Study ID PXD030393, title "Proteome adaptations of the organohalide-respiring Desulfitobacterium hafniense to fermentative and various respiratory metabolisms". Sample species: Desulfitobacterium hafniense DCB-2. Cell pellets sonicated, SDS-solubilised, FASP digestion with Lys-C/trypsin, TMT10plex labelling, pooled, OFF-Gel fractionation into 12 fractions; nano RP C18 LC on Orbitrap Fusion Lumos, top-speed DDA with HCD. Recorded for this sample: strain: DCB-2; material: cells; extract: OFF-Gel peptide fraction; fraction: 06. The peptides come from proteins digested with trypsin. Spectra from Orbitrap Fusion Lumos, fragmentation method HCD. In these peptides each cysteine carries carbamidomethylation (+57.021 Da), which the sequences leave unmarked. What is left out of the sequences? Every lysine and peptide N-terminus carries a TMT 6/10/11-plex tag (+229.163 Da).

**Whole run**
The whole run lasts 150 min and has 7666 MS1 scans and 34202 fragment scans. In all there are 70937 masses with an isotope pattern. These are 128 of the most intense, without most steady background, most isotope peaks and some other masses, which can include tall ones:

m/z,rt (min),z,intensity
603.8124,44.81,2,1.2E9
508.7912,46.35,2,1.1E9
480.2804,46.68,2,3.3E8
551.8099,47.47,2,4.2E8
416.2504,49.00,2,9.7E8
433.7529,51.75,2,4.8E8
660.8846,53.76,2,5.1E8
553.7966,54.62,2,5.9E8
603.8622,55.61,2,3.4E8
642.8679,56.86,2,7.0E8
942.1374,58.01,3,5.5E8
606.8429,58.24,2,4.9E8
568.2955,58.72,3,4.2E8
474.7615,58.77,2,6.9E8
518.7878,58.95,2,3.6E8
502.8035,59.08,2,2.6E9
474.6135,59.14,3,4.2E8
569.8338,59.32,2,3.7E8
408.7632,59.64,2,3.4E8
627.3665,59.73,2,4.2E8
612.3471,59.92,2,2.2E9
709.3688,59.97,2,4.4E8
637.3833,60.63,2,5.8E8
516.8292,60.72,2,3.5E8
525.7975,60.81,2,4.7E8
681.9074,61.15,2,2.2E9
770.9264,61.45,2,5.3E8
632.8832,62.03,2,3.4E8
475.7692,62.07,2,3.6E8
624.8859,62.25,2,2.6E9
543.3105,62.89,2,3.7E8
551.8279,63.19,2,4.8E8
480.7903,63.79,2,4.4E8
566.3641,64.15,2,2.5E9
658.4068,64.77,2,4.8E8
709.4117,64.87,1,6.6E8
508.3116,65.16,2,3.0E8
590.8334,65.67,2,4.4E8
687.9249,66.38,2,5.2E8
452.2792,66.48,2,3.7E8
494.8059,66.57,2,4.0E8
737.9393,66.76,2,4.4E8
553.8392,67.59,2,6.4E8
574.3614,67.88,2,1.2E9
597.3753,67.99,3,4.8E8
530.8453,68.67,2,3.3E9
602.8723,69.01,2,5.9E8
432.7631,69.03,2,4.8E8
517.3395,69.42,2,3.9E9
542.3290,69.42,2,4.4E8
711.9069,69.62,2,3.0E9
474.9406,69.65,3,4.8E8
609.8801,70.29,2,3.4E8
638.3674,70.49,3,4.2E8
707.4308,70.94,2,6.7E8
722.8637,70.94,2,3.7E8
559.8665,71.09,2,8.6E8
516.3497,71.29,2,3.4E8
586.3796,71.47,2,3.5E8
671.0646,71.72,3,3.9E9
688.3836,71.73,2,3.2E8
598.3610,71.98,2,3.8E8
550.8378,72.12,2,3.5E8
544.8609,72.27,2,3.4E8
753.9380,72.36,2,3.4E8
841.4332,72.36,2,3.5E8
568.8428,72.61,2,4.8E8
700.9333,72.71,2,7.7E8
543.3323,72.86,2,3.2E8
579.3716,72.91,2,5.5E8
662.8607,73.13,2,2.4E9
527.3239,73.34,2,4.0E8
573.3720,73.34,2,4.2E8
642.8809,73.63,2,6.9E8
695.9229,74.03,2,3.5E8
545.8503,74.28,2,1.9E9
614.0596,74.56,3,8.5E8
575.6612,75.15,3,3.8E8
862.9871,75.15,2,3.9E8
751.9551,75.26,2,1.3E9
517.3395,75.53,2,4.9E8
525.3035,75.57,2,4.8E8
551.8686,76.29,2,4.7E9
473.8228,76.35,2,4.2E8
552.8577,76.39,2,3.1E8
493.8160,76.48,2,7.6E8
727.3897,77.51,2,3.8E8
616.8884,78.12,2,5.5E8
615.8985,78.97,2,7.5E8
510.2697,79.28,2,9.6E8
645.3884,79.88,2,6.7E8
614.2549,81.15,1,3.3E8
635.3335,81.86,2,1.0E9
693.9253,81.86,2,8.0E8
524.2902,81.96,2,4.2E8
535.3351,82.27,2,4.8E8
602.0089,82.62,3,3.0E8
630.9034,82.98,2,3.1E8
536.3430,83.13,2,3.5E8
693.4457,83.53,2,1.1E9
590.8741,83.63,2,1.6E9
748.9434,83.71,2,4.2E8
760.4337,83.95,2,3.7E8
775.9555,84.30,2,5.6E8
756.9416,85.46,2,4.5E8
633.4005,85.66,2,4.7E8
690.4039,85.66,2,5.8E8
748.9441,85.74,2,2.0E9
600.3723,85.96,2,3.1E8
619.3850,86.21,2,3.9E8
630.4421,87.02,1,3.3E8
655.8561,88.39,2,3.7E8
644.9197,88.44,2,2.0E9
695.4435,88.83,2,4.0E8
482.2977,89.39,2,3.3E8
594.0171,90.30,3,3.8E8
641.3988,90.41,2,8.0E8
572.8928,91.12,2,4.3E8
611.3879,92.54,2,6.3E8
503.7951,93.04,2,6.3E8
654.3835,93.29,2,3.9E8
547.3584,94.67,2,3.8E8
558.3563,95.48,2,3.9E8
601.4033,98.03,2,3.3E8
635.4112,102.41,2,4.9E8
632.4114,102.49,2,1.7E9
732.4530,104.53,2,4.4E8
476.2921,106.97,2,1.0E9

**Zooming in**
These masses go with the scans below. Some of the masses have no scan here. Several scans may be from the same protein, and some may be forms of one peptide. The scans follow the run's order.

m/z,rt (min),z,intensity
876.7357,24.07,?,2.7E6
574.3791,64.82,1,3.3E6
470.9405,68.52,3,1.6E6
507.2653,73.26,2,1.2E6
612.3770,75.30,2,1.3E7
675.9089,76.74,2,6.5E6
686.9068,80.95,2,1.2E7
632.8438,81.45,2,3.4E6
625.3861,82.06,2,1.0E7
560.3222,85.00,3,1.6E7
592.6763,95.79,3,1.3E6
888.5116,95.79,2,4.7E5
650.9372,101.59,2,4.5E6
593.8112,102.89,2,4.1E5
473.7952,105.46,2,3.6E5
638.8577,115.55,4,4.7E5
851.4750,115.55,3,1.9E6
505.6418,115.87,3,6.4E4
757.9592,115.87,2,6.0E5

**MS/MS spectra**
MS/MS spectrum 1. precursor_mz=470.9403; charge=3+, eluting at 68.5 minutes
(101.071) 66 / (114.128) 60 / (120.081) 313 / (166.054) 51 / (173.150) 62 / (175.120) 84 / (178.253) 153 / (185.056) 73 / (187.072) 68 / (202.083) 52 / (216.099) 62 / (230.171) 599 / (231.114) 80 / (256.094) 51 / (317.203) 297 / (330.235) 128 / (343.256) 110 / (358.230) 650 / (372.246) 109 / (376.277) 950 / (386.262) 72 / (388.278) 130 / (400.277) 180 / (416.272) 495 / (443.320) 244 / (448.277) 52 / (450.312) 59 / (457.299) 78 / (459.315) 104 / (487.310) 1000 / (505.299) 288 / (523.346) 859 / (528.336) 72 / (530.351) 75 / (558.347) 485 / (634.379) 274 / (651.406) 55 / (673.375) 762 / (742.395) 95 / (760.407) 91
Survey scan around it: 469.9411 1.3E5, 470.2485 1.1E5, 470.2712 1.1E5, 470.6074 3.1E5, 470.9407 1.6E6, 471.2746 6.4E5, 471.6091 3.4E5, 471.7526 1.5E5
Possible peptides:
- SVAADSQFK | near certain, 99%
Assignments:
487.310 b3
376.277 y1
523.346 y2
673.375 b5
230.171 intact tag
416.272 b2
558.347 b4
120.081 immonium F
317.203 b1
634.379 y3-NH3
388.278 a2
459.315 a3
742.395 b6-H2O
760.407 b6
530.351 a4
187.072 int(AD)
101.071 immonium Q
216.099 int(SQ)
651.406 y3

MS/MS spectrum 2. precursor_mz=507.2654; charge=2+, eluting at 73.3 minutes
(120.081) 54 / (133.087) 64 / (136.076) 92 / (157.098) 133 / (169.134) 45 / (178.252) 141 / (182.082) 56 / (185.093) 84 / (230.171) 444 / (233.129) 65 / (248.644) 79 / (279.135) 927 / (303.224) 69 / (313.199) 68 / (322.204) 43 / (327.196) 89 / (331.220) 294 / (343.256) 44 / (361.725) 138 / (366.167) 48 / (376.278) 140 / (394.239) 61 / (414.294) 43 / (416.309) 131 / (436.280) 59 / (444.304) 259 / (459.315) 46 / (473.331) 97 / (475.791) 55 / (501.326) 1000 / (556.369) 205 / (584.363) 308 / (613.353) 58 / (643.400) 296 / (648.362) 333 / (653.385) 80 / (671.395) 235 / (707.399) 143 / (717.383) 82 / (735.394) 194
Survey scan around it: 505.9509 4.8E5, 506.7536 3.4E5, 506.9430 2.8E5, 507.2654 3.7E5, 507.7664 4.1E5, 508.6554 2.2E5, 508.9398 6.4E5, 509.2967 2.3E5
Possible peptides:
- TIGM[Oxidation]SPY | near certain, 99%
Assignments:
501.326 b3
279.135 y2
230.171 intact tag
648.362 b4
584.363 b4-CH4SO
331.220 b1
444.304 b2
671.395 b5-CH4SO
735.394 b5
707.399 a5
157.098 int(SP-CO)
416.309 a2
473.331 a3
136.076 immonium Y
185.093 int(SP)
717.383 b5-H2O
303.224 a1
182.082 y1
366.167 y3

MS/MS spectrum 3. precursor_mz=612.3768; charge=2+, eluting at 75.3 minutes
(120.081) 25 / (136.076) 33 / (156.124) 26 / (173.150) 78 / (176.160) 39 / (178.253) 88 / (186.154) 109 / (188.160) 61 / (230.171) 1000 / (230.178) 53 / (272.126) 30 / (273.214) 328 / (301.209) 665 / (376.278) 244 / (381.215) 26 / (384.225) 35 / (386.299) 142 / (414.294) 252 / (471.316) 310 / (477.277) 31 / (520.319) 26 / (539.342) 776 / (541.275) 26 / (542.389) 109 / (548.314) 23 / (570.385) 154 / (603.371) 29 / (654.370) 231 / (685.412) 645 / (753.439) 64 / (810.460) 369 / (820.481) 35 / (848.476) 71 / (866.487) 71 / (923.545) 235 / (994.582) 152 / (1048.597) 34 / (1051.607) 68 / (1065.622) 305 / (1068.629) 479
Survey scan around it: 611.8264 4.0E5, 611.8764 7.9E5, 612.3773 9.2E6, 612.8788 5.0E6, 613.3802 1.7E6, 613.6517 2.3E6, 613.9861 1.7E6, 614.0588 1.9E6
Possible peptides:
- AIGVDYK | near certain, 99%
Assignments:
230.171 intact tag
539.342 y2
301.209 b1
685.412 b5
810.460 y5
273.214 a1
471.316 b3
414.294 b2
376.278 y1
923.545 y6
654.370 y3
570.385 b4
386.299 a2
542.389 a4
848.476 b6
753.439 y4
820.481 a6
136.076 immonium Y
272.126 int(GVD)
603.371 parent-H2O^2+

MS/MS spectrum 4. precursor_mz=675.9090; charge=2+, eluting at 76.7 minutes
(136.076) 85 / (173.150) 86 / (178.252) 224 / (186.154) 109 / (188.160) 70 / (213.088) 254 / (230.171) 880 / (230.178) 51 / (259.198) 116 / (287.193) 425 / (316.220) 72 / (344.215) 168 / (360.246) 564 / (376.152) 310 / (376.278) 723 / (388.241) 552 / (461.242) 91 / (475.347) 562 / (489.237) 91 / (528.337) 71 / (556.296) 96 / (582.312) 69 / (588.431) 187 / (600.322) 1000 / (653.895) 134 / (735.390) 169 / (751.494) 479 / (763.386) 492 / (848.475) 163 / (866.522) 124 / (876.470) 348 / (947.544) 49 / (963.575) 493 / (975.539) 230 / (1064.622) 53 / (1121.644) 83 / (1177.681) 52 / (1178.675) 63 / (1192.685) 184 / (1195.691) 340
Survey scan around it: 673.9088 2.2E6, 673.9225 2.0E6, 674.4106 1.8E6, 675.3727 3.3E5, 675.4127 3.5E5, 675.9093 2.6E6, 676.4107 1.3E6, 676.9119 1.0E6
Possible peptides:
- GTPDYIVK | near certain, 99%
Assignments:
600.322 b4
230.171 intact tag
376.278 y1
360.246 a2
475.347 y2
388.241 b2
963.575 y6
763.386 b5
751.494 y4
287.193 b1
876.470 b6
376.152 int(PDY)
213.088 int(PD)
975.539 b7
588.431 y3
735.390 a5
848.475 a6
866.522 y5
259.198 a1
489.237 int(PDYI)
136.076 immonium Y
582.312 b4-H2O
1064.622 y7
947.544 a7

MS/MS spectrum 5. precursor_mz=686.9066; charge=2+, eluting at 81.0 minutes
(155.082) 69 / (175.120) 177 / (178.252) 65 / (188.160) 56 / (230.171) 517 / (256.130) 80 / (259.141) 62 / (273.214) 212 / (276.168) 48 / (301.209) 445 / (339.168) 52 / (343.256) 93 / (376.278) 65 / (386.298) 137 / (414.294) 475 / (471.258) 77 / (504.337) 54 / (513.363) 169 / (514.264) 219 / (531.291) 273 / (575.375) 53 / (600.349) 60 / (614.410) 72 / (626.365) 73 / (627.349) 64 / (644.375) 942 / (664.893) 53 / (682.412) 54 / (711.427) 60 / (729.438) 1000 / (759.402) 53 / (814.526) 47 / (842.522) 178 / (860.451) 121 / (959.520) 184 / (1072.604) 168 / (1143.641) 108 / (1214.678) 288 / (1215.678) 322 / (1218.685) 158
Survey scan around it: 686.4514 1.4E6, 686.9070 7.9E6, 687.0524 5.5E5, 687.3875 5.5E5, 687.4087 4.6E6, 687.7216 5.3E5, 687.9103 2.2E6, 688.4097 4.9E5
Possible peptides:
- AIVTDIPGTTR | near certain, 99%
Assignments:
729.438 b5
644.375 y6
230.171 intact tag
414.294 b2
301.209 b1
531.291 y5
514.264 y5-NH3
273.214 a1
959.520 y9
842.522 b6
175.120 y1
513.363 b3
1072.604 y10
386.298 a2
860.451 y8
256.130 int(PGT)
471.258 y9-H2O^2+
626.365 y6-H2O
614.410 b4
155.082 int(PG)
627.349 y6-NH3
259.141 y2-NH3
711.427 b5-H2O
759.402 y7
276.168 y2
814.526 a6

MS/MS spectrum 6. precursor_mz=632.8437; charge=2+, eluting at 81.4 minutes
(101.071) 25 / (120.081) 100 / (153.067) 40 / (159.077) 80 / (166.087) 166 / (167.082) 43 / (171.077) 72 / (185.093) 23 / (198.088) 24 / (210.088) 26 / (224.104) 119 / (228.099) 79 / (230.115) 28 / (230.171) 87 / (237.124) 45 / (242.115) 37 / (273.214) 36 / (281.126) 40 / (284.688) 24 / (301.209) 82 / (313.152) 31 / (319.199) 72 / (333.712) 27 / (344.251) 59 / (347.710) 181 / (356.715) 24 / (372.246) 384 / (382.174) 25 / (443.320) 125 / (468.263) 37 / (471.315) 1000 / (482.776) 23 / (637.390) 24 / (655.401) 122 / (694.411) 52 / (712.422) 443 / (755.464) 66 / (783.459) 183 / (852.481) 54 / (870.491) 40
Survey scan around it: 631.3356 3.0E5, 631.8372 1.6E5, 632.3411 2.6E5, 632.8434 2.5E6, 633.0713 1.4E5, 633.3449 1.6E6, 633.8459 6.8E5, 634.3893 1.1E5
Possible peptides:
- AAVPSGASTGAF | near certain, 99%
Assignments:
471.315 b3
712.422 b6
372.246 b2
783.459 b7
166.087 y1
443.320 a3
655.401 b5
224.104 int(PSG-H2O)
120.081 immonium F
230.171 intact tag
301.209 b1
159.077 int(AS)
755.464 a7
344.251 a2
852.481 b8-H2O
694.411 b6-H2O
237.124 y2
167.082 int(PS-H2O)
870.491 b8
242.115 int(PSG)
273.214 a1
313.152 int(PSGA)
230.115 int(TGA)
637.390 b5-H2O
185.093 int(PS)

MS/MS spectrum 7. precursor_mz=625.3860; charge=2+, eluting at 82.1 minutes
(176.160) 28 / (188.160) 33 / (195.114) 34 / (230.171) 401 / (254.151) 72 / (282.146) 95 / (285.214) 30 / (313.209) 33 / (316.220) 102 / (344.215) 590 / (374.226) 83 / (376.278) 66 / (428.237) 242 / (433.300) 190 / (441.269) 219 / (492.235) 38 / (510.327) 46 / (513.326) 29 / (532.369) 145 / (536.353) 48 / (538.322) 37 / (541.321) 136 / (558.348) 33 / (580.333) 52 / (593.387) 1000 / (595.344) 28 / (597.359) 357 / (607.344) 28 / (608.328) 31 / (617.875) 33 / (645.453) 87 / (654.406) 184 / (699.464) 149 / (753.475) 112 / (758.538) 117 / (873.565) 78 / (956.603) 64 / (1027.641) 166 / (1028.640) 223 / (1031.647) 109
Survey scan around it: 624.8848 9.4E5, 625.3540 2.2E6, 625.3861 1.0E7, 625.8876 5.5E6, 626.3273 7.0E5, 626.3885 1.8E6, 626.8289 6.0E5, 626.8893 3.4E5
Possible peptides:
- M[Oxidation]DLLVGK | very likely, 90%
Assignments:
593.387 parent-CH4SO^2+
230.171 intact tag
428.237 b2-CH4SO
433.300 y2
654.406 b4-CH4SO
532.369 y3
541.321 b3-CH4SO
758.538 y5
753.475 b5-CH4SO
645.453 y4
873.565 y6
376.278 y1
492.235 b2

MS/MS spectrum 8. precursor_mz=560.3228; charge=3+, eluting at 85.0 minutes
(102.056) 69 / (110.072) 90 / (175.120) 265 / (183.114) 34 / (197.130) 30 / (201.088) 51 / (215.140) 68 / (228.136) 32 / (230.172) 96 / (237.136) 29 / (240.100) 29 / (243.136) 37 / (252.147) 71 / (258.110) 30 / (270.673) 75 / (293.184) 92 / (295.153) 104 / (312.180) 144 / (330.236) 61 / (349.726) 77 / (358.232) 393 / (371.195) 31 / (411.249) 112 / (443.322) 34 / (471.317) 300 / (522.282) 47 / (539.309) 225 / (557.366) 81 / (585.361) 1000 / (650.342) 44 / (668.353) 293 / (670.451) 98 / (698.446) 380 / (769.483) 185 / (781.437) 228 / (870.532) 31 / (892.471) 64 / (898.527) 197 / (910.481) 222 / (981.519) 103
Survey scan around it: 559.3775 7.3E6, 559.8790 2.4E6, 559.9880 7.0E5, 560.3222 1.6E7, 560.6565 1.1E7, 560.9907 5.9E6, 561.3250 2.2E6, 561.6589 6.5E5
Possible peptides:
- QLNLAELEQVHR | near certain, 99%
Assignments:
585.361 b3
358.232 b1
698.446 b4
471.317 b2
668.353 y5
175.120 y1
781.437 y6
539.309 y4
910.481 y7
898.527 b6
769.483 b5
312.180 y2
411.249 y3
295.153 y2-NH3
981.519 y8
670.451 a4
230.172 intact tag
110.072 immonium H
557.366 a3
102.056 immonium E
215.140 int(EL-CO)
892.471 y7-H2O
330.236 a1
201.088 int(AE)
522.282 y4-NH3
650.342 y5-H2O
243.136 int(EL)
443.322 a2
228.136 int(LN)
870.532 a6
371.195 int(LEQ)
258.110 int(EQ)
240.100 int(EQ-H2O)
237.136 int(VH)

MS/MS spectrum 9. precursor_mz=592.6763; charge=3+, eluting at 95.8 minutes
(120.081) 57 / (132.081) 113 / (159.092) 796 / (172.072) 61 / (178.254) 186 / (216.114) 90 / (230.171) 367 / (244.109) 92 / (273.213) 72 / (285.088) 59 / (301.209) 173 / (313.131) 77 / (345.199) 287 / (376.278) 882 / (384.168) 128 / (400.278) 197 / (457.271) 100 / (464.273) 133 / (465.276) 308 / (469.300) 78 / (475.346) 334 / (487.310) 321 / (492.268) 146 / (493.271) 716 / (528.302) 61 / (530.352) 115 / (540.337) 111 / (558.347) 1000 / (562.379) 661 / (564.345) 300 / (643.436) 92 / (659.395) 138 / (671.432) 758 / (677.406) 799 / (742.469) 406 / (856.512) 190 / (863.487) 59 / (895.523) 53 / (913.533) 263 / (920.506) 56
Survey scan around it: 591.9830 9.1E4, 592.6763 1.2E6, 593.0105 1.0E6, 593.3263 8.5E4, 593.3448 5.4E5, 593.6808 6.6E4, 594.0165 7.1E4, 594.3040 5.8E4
Possible peptides:
- AVSALANGWDSVK | near certain, 99%
Assignments:
558.347 b4
376.278 y1
677.406 y4
159.092 immonium W
671.432 b5
562.379 y3
742.469 b6
230.171 intact tag
475.346 y2
487.310 b3
913.533 b8
400.278 b2
856.512 b7
301.209 b1
659.395 y4-H2O
530.352 a4
540.337 b4-H2O
643.436 a5
244.109 int(GW)
216.114 int(GW-CO)
469.300 b3-H2O
273.213 a1
172.072 int(NG)
863.487 y5
920.506 y6
895.523 b8-H2O

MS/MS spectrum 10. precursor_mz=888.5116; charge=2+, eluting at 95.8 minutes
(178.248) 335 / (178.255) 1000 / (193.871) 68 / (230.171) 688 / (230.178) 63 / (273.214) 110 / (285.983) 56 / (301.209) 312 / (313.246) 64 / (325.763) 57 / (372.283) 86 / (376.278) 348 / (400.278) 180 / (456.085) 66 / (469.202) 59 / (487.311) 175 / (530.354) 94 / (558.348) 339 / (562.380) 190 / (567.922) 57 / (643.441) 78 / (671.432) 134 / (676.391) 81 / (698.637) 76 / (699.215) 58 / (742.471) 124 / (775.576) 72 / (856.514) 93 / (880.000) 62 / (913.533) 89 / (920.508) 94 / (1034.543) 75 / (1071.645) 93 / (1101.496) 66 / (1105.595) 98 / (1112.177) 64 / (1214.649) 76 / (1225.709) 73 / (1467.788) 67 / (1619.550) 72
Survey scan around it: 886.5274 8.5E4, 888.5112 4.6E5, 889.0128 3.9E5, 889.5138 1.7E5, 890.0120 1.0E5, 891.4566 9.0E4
The same neutral mass as scan 9, in a different charge state and at about the same time. Shared peaks include that scan's b4, b5, b6, b7, b8, y1, y3 and y6.
Possible peptides:
- AVSALANGWDSVK | near certain, 99%
Assignments:
230.171 intact tag
376.278 y1
558.348 b4
301.209 b1
562.380 y3
400.278 b2
487.311 b3
671.432 b5
742.471 b6
273.214 a1
1105.595 y8
530.354 a4
920.508 y6
856.514 b7
913.533 b8
372.283 a2
643.441 a5
1214.649 b10
880.000 parent-NH3^2+

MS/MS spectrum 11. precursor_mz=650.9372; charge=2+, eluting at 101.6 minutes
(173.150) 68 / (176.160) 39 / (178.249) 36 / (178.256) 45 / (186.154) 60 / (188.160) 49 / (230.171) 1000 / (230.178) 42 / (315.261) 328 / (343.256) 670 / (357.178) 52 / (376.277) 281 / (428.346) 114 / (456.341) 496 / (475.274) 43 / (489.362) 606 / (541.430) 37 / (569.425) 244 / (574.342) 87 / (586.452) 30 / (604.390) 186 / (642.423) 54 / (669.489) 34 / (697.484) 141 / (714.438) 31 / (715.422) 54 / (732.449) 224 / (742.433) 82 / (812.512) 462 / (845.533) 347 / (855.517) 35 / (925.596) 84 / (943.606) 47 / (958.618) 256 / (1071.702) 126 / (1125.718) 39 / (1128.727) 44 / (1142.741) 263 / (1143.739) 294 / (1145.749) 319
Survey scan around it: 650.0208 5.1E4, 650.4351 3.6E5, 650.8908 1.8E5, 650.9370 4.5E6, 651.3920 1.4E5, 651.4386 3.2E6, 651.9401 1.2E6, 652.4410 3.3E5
Possible peptides:
- LILQDLK | near certain, 99%
Assignments:
230.171 intact tag
343.256 b1
489.362 y2
456.341 b2
812.512 b5
845.533 y5
315.261 a1
376.277 y1
958.618 y6
569.425 b3
732.449 y4
604.390 y3
697.484 b4
428.346 a2
925.596 b6
642.423 parent-NH3^2+
715.422 y4-NH3
357.178 int(LQD)
541.430 a3
669.489 a4
714.438 y4-H2O

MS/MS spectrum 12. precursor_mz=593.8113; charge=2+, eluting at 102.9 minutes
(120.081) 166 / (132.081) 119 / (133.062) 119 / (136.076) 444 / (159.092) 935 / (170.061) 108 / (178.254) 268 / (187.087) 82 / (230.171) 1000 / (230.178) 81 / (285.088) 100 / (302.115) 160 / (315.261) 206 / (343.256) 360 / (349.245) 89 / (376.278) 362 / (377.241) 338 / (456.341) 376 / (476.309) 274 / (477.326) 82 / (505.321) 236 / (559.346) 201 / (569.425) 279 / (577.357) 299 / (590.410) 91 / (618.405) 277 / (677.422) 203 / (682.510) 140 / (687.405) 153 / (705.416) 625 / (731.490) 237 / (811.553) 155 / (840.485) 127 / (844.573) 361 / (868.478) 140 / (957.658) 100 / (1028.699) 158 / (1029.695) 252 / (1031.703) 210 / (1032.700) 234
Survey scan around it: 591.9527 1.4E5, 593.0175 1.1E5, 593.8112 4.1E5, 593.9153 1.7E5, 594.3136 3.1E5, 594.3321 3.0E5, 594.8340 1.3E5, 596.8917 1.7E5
Possible peptides:
- FVTQYWN | near certain, 99%
Assignments:
230.171 intact tag
159.092 immonium W
705.416 b4
136.076 immonium Y
377.241 b1
577.357 b3
476.309 b2
677.422 a4
559.346 b3-H2O
120.081 immonium F
302.115 y2-NH3
687.405 b4-H2O
868.478 b5
840.485 a5
133.062 y1
349.245 a1

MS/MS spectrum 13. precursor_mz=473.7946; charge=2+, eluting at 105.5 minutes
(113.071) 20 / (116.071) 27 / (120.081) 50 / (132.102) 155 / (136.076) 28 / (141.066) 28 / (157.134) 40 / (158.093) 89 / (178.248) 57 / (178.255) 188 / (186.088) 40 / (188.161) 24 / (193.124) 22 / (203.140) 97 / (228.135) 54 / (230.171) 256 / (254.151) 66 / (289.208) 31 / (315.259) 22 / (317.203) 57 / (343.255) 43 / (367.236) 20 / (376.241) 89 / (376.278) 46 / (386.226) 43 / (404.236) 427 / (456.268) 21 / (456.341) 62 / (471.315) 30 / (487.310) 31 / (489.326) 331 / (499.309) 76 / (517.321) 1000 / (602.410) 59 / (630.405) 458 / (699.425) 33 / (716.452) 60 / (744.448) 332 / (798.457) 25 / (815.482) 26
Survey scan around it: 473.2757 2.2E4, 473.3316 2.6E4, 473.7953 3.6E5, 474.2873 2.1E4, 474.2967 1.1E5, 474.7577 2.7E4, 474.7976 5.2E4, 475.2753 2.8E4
Possible peptides:
- SSLLNAL | near certain, 99%
Assignments:
517.321 b3
630.405 b4
404.236 b2
744.448 b5
489.326 a3
230.171 intact tag
132.102 y1
203.140 y2
158.093 int(NA-CO)
376.241 a2
499.309 b3-H2O
716.452 a5
602.410 a4
317.203 b1
228.135 int(LN)
386.226 b2-H2O
186.088 int(NA)
289.208 a1
815.482 b6
798.457 b6-NH3

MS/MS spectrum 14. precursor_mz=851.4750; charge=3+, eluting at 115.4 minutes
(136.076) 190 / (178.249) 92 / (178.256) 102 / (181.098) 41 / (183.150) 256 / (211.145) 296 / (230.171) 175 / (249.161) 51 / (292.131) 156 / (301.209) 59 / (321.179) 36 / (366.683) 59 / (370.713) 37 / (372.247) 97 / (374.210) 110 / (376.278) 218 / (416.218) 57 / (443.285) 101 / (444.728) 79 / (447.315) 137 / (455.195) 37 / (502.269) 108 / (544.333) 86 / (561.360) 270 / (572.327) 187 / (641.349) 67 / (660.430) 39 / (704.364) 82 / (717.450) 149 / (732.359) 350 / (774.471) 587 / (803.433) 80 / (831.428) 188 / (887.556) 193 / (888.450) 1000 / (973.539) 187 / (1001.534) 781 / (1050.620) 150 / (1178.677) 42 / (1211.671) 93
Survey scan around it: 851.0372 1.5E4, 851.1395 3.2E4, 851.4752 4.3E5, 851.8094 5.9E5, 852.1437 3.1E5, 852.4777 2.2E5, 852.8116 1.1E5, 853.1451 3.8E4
Possible peptides:
- AAAECVGLPLYQYLGGVNAK | near certain, 99%
Assignments:
888.450 b7
1001.534 b8
774.471 y6
732.359 b5
211.145 int(LP)
561.360 y3
183.150 int(LP-CO)
376.278 y1
887.556 y7
136.076 immonium Y
831.428 b6
973.539 a8
572.327 b4
230.171 intact tag
292.131 int(YQ)
1050.620 y8
717.450 y5
447.315 y2
374.210 int(PLY)
502.269 int(PLYQ)
443.285 b3
372.247 b2
1211.671 b10
544.333 y3-NH3
704.364 a5
803.433 a6
301.209 b1
1178.677 y9
660.430 y4
455.195 int(YQY)

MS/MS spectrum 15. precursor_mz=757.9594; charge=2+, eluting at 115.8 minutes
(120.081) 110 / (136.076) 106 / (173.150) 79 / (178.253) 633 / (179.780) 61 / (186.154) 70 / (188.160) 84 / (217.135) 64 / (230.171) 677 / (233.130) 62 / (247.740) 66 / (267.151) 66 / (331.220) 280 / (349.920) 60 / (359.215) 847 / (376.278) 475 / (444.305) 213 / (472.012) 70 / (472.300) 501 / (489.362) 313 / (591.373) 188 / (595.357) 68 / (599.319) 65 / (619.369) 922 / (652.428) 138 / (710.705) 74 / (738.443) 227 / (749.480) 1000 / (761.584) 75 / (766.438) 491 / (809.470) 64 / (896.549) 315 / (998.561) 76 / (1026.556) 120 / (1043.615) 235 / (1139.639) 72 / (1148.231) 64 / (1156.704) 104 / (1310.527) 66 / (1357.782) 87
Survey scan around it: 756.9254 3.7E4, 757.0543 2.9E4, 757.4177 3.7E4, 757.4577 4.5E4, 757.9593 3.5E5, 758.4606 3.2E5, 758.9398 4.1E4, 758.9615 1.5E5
Possible peptides:
- EIFFPYLK | near certain, 99%
Assignments:
749.480 y4
619.369 b3
359.215 b1
230.171 intact tag
472.300 b2
766.438 b4
376.278 y1
896.549 y5
489.362 y2
331.220 a1
1043.615 y6
738.443 a4
444.305 a2
591.373 a3
652.428 y3
1026.556 b6
120.081 immonium F
136.076 immonium Y
1156.704 y7
998.561 a6
1139.639 b7

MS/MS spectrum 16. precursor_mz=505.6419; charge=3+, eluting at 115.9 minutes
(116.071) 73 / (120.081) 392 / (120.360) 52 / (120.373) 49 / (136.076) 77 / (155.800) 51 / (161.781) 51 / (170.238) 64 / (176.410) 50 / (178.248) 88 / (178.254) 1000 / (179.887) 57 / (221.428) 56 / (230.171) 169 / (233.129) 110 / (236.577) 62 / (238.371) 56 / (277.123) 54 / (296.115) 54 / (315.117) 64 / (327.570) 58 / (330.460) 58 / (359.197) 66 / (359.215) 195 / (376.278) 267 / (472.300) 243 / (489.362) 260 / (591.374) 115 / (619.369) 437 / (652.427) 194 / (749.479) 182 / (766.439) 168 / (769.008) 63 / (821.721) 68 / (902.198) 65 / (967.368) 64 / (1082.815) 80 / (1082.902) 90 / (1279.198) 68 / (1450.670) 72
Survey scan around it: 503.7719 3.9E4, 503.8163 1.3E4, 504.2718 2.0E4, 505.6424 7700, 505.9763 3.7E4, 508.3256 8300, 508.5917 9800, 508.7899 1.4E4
The same neutral mass as scan 15, at another charge and at about the same time. Recurring here: scan 15's b1, b2, b3, b4, y1, y2, y3 and y4.
Possible peptides:
- EIFFPYLK | near certain, 99%
Assignments:
619.369 b3
120.081 immonium F
376.278 y1
489.362 y2
472.300 b2
359.215 b1
652.427 y3
749.479 y4
230.171 intact tag
766.439 b4
591.374 a3
136.076 immonium Y

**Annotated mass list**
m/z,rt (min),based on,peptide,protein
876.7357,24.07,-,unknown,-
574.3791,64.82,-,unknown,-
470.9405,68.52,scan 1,SVAADSQFK,Uncharacterized protein (B8FV43)
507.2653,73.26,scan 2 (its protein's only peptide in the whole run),TIGM[Oxidation]SPY,Ferredoxin (B8FSA7) (rests on one peptide)
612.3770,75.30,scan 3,AIGVDYK,Uncharacterized protein (B8FV43)
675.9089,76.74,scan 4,GTPDYIVK,Uncharacterized protein (B8FV43)
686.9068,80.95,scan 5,AIVTDIPGTTR,mnmE
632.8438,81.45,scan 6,AAVPSGASTGAF,eno2
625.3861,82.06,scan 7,M[Oxidation]DLLVGK,mnmE
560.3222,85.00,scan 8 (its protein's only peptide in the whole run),QLNLAELEQVHR,Farnesyl diphosphate synthase (B8FQ48) (rests on one peptide)
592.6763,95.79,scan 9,AVSALANGWDSVK,mnmE
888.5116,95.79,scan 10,AVSALANGWDSVK,mnmE
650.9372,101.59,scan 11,LILQDLK,Uroporphyrinogen-III decarboxylase-like protein (B8FZX4)
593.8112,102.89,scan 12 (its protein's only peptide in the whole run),FVTQYWN,SnoaL-like domain-containing protein (B8FZW8) (rests on one peptide)
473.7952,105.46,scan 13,SSLLNAL,mnmE
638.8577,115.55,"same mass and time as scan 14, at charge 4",AAAECVGLPLYQYLGGVNAK,eno2
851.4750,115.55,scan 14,AAAECVGLPLYQYLGGVNAK,eno2
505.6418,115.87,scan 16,EIFFPYLK,Uroporphyrinogen-III decarboxylase-like protein (B8FZX4)
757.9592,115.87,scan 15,EIFFPYLK,Uroporphyrinogen-III decarboxylase-like protein (B8FZX4)

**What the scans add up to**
- Scans 1, 3 and 4: 3 peptides of Uncharacterized protein (Dhaf_0623, B8FV43). These scans cover residues 144-152, 189-195 and 276-283 of its 339 residues.
- Scans 5, 7, 9, 10 and 13: 4 peptides of tRNA modification GTPase MnmE (mnmE, B8G0L3). These scans cover residues 233-239, 245-255, 334-340 and 404-416 of its 459 residues.
- Scans 6 and 14: 2 peptides of Enolase 2 (eno2, Q24MW5). These scans cover residues 35-46 and 121-140 of its 425 residues.
- Scans 11, 15 and 16: 2 peptides of Uroporphyrinogen-III decarboxylase-like protein (Dhaf_1138, B8FZX4). These scans cover residues 169-176 and 206-212 of its 301 residues.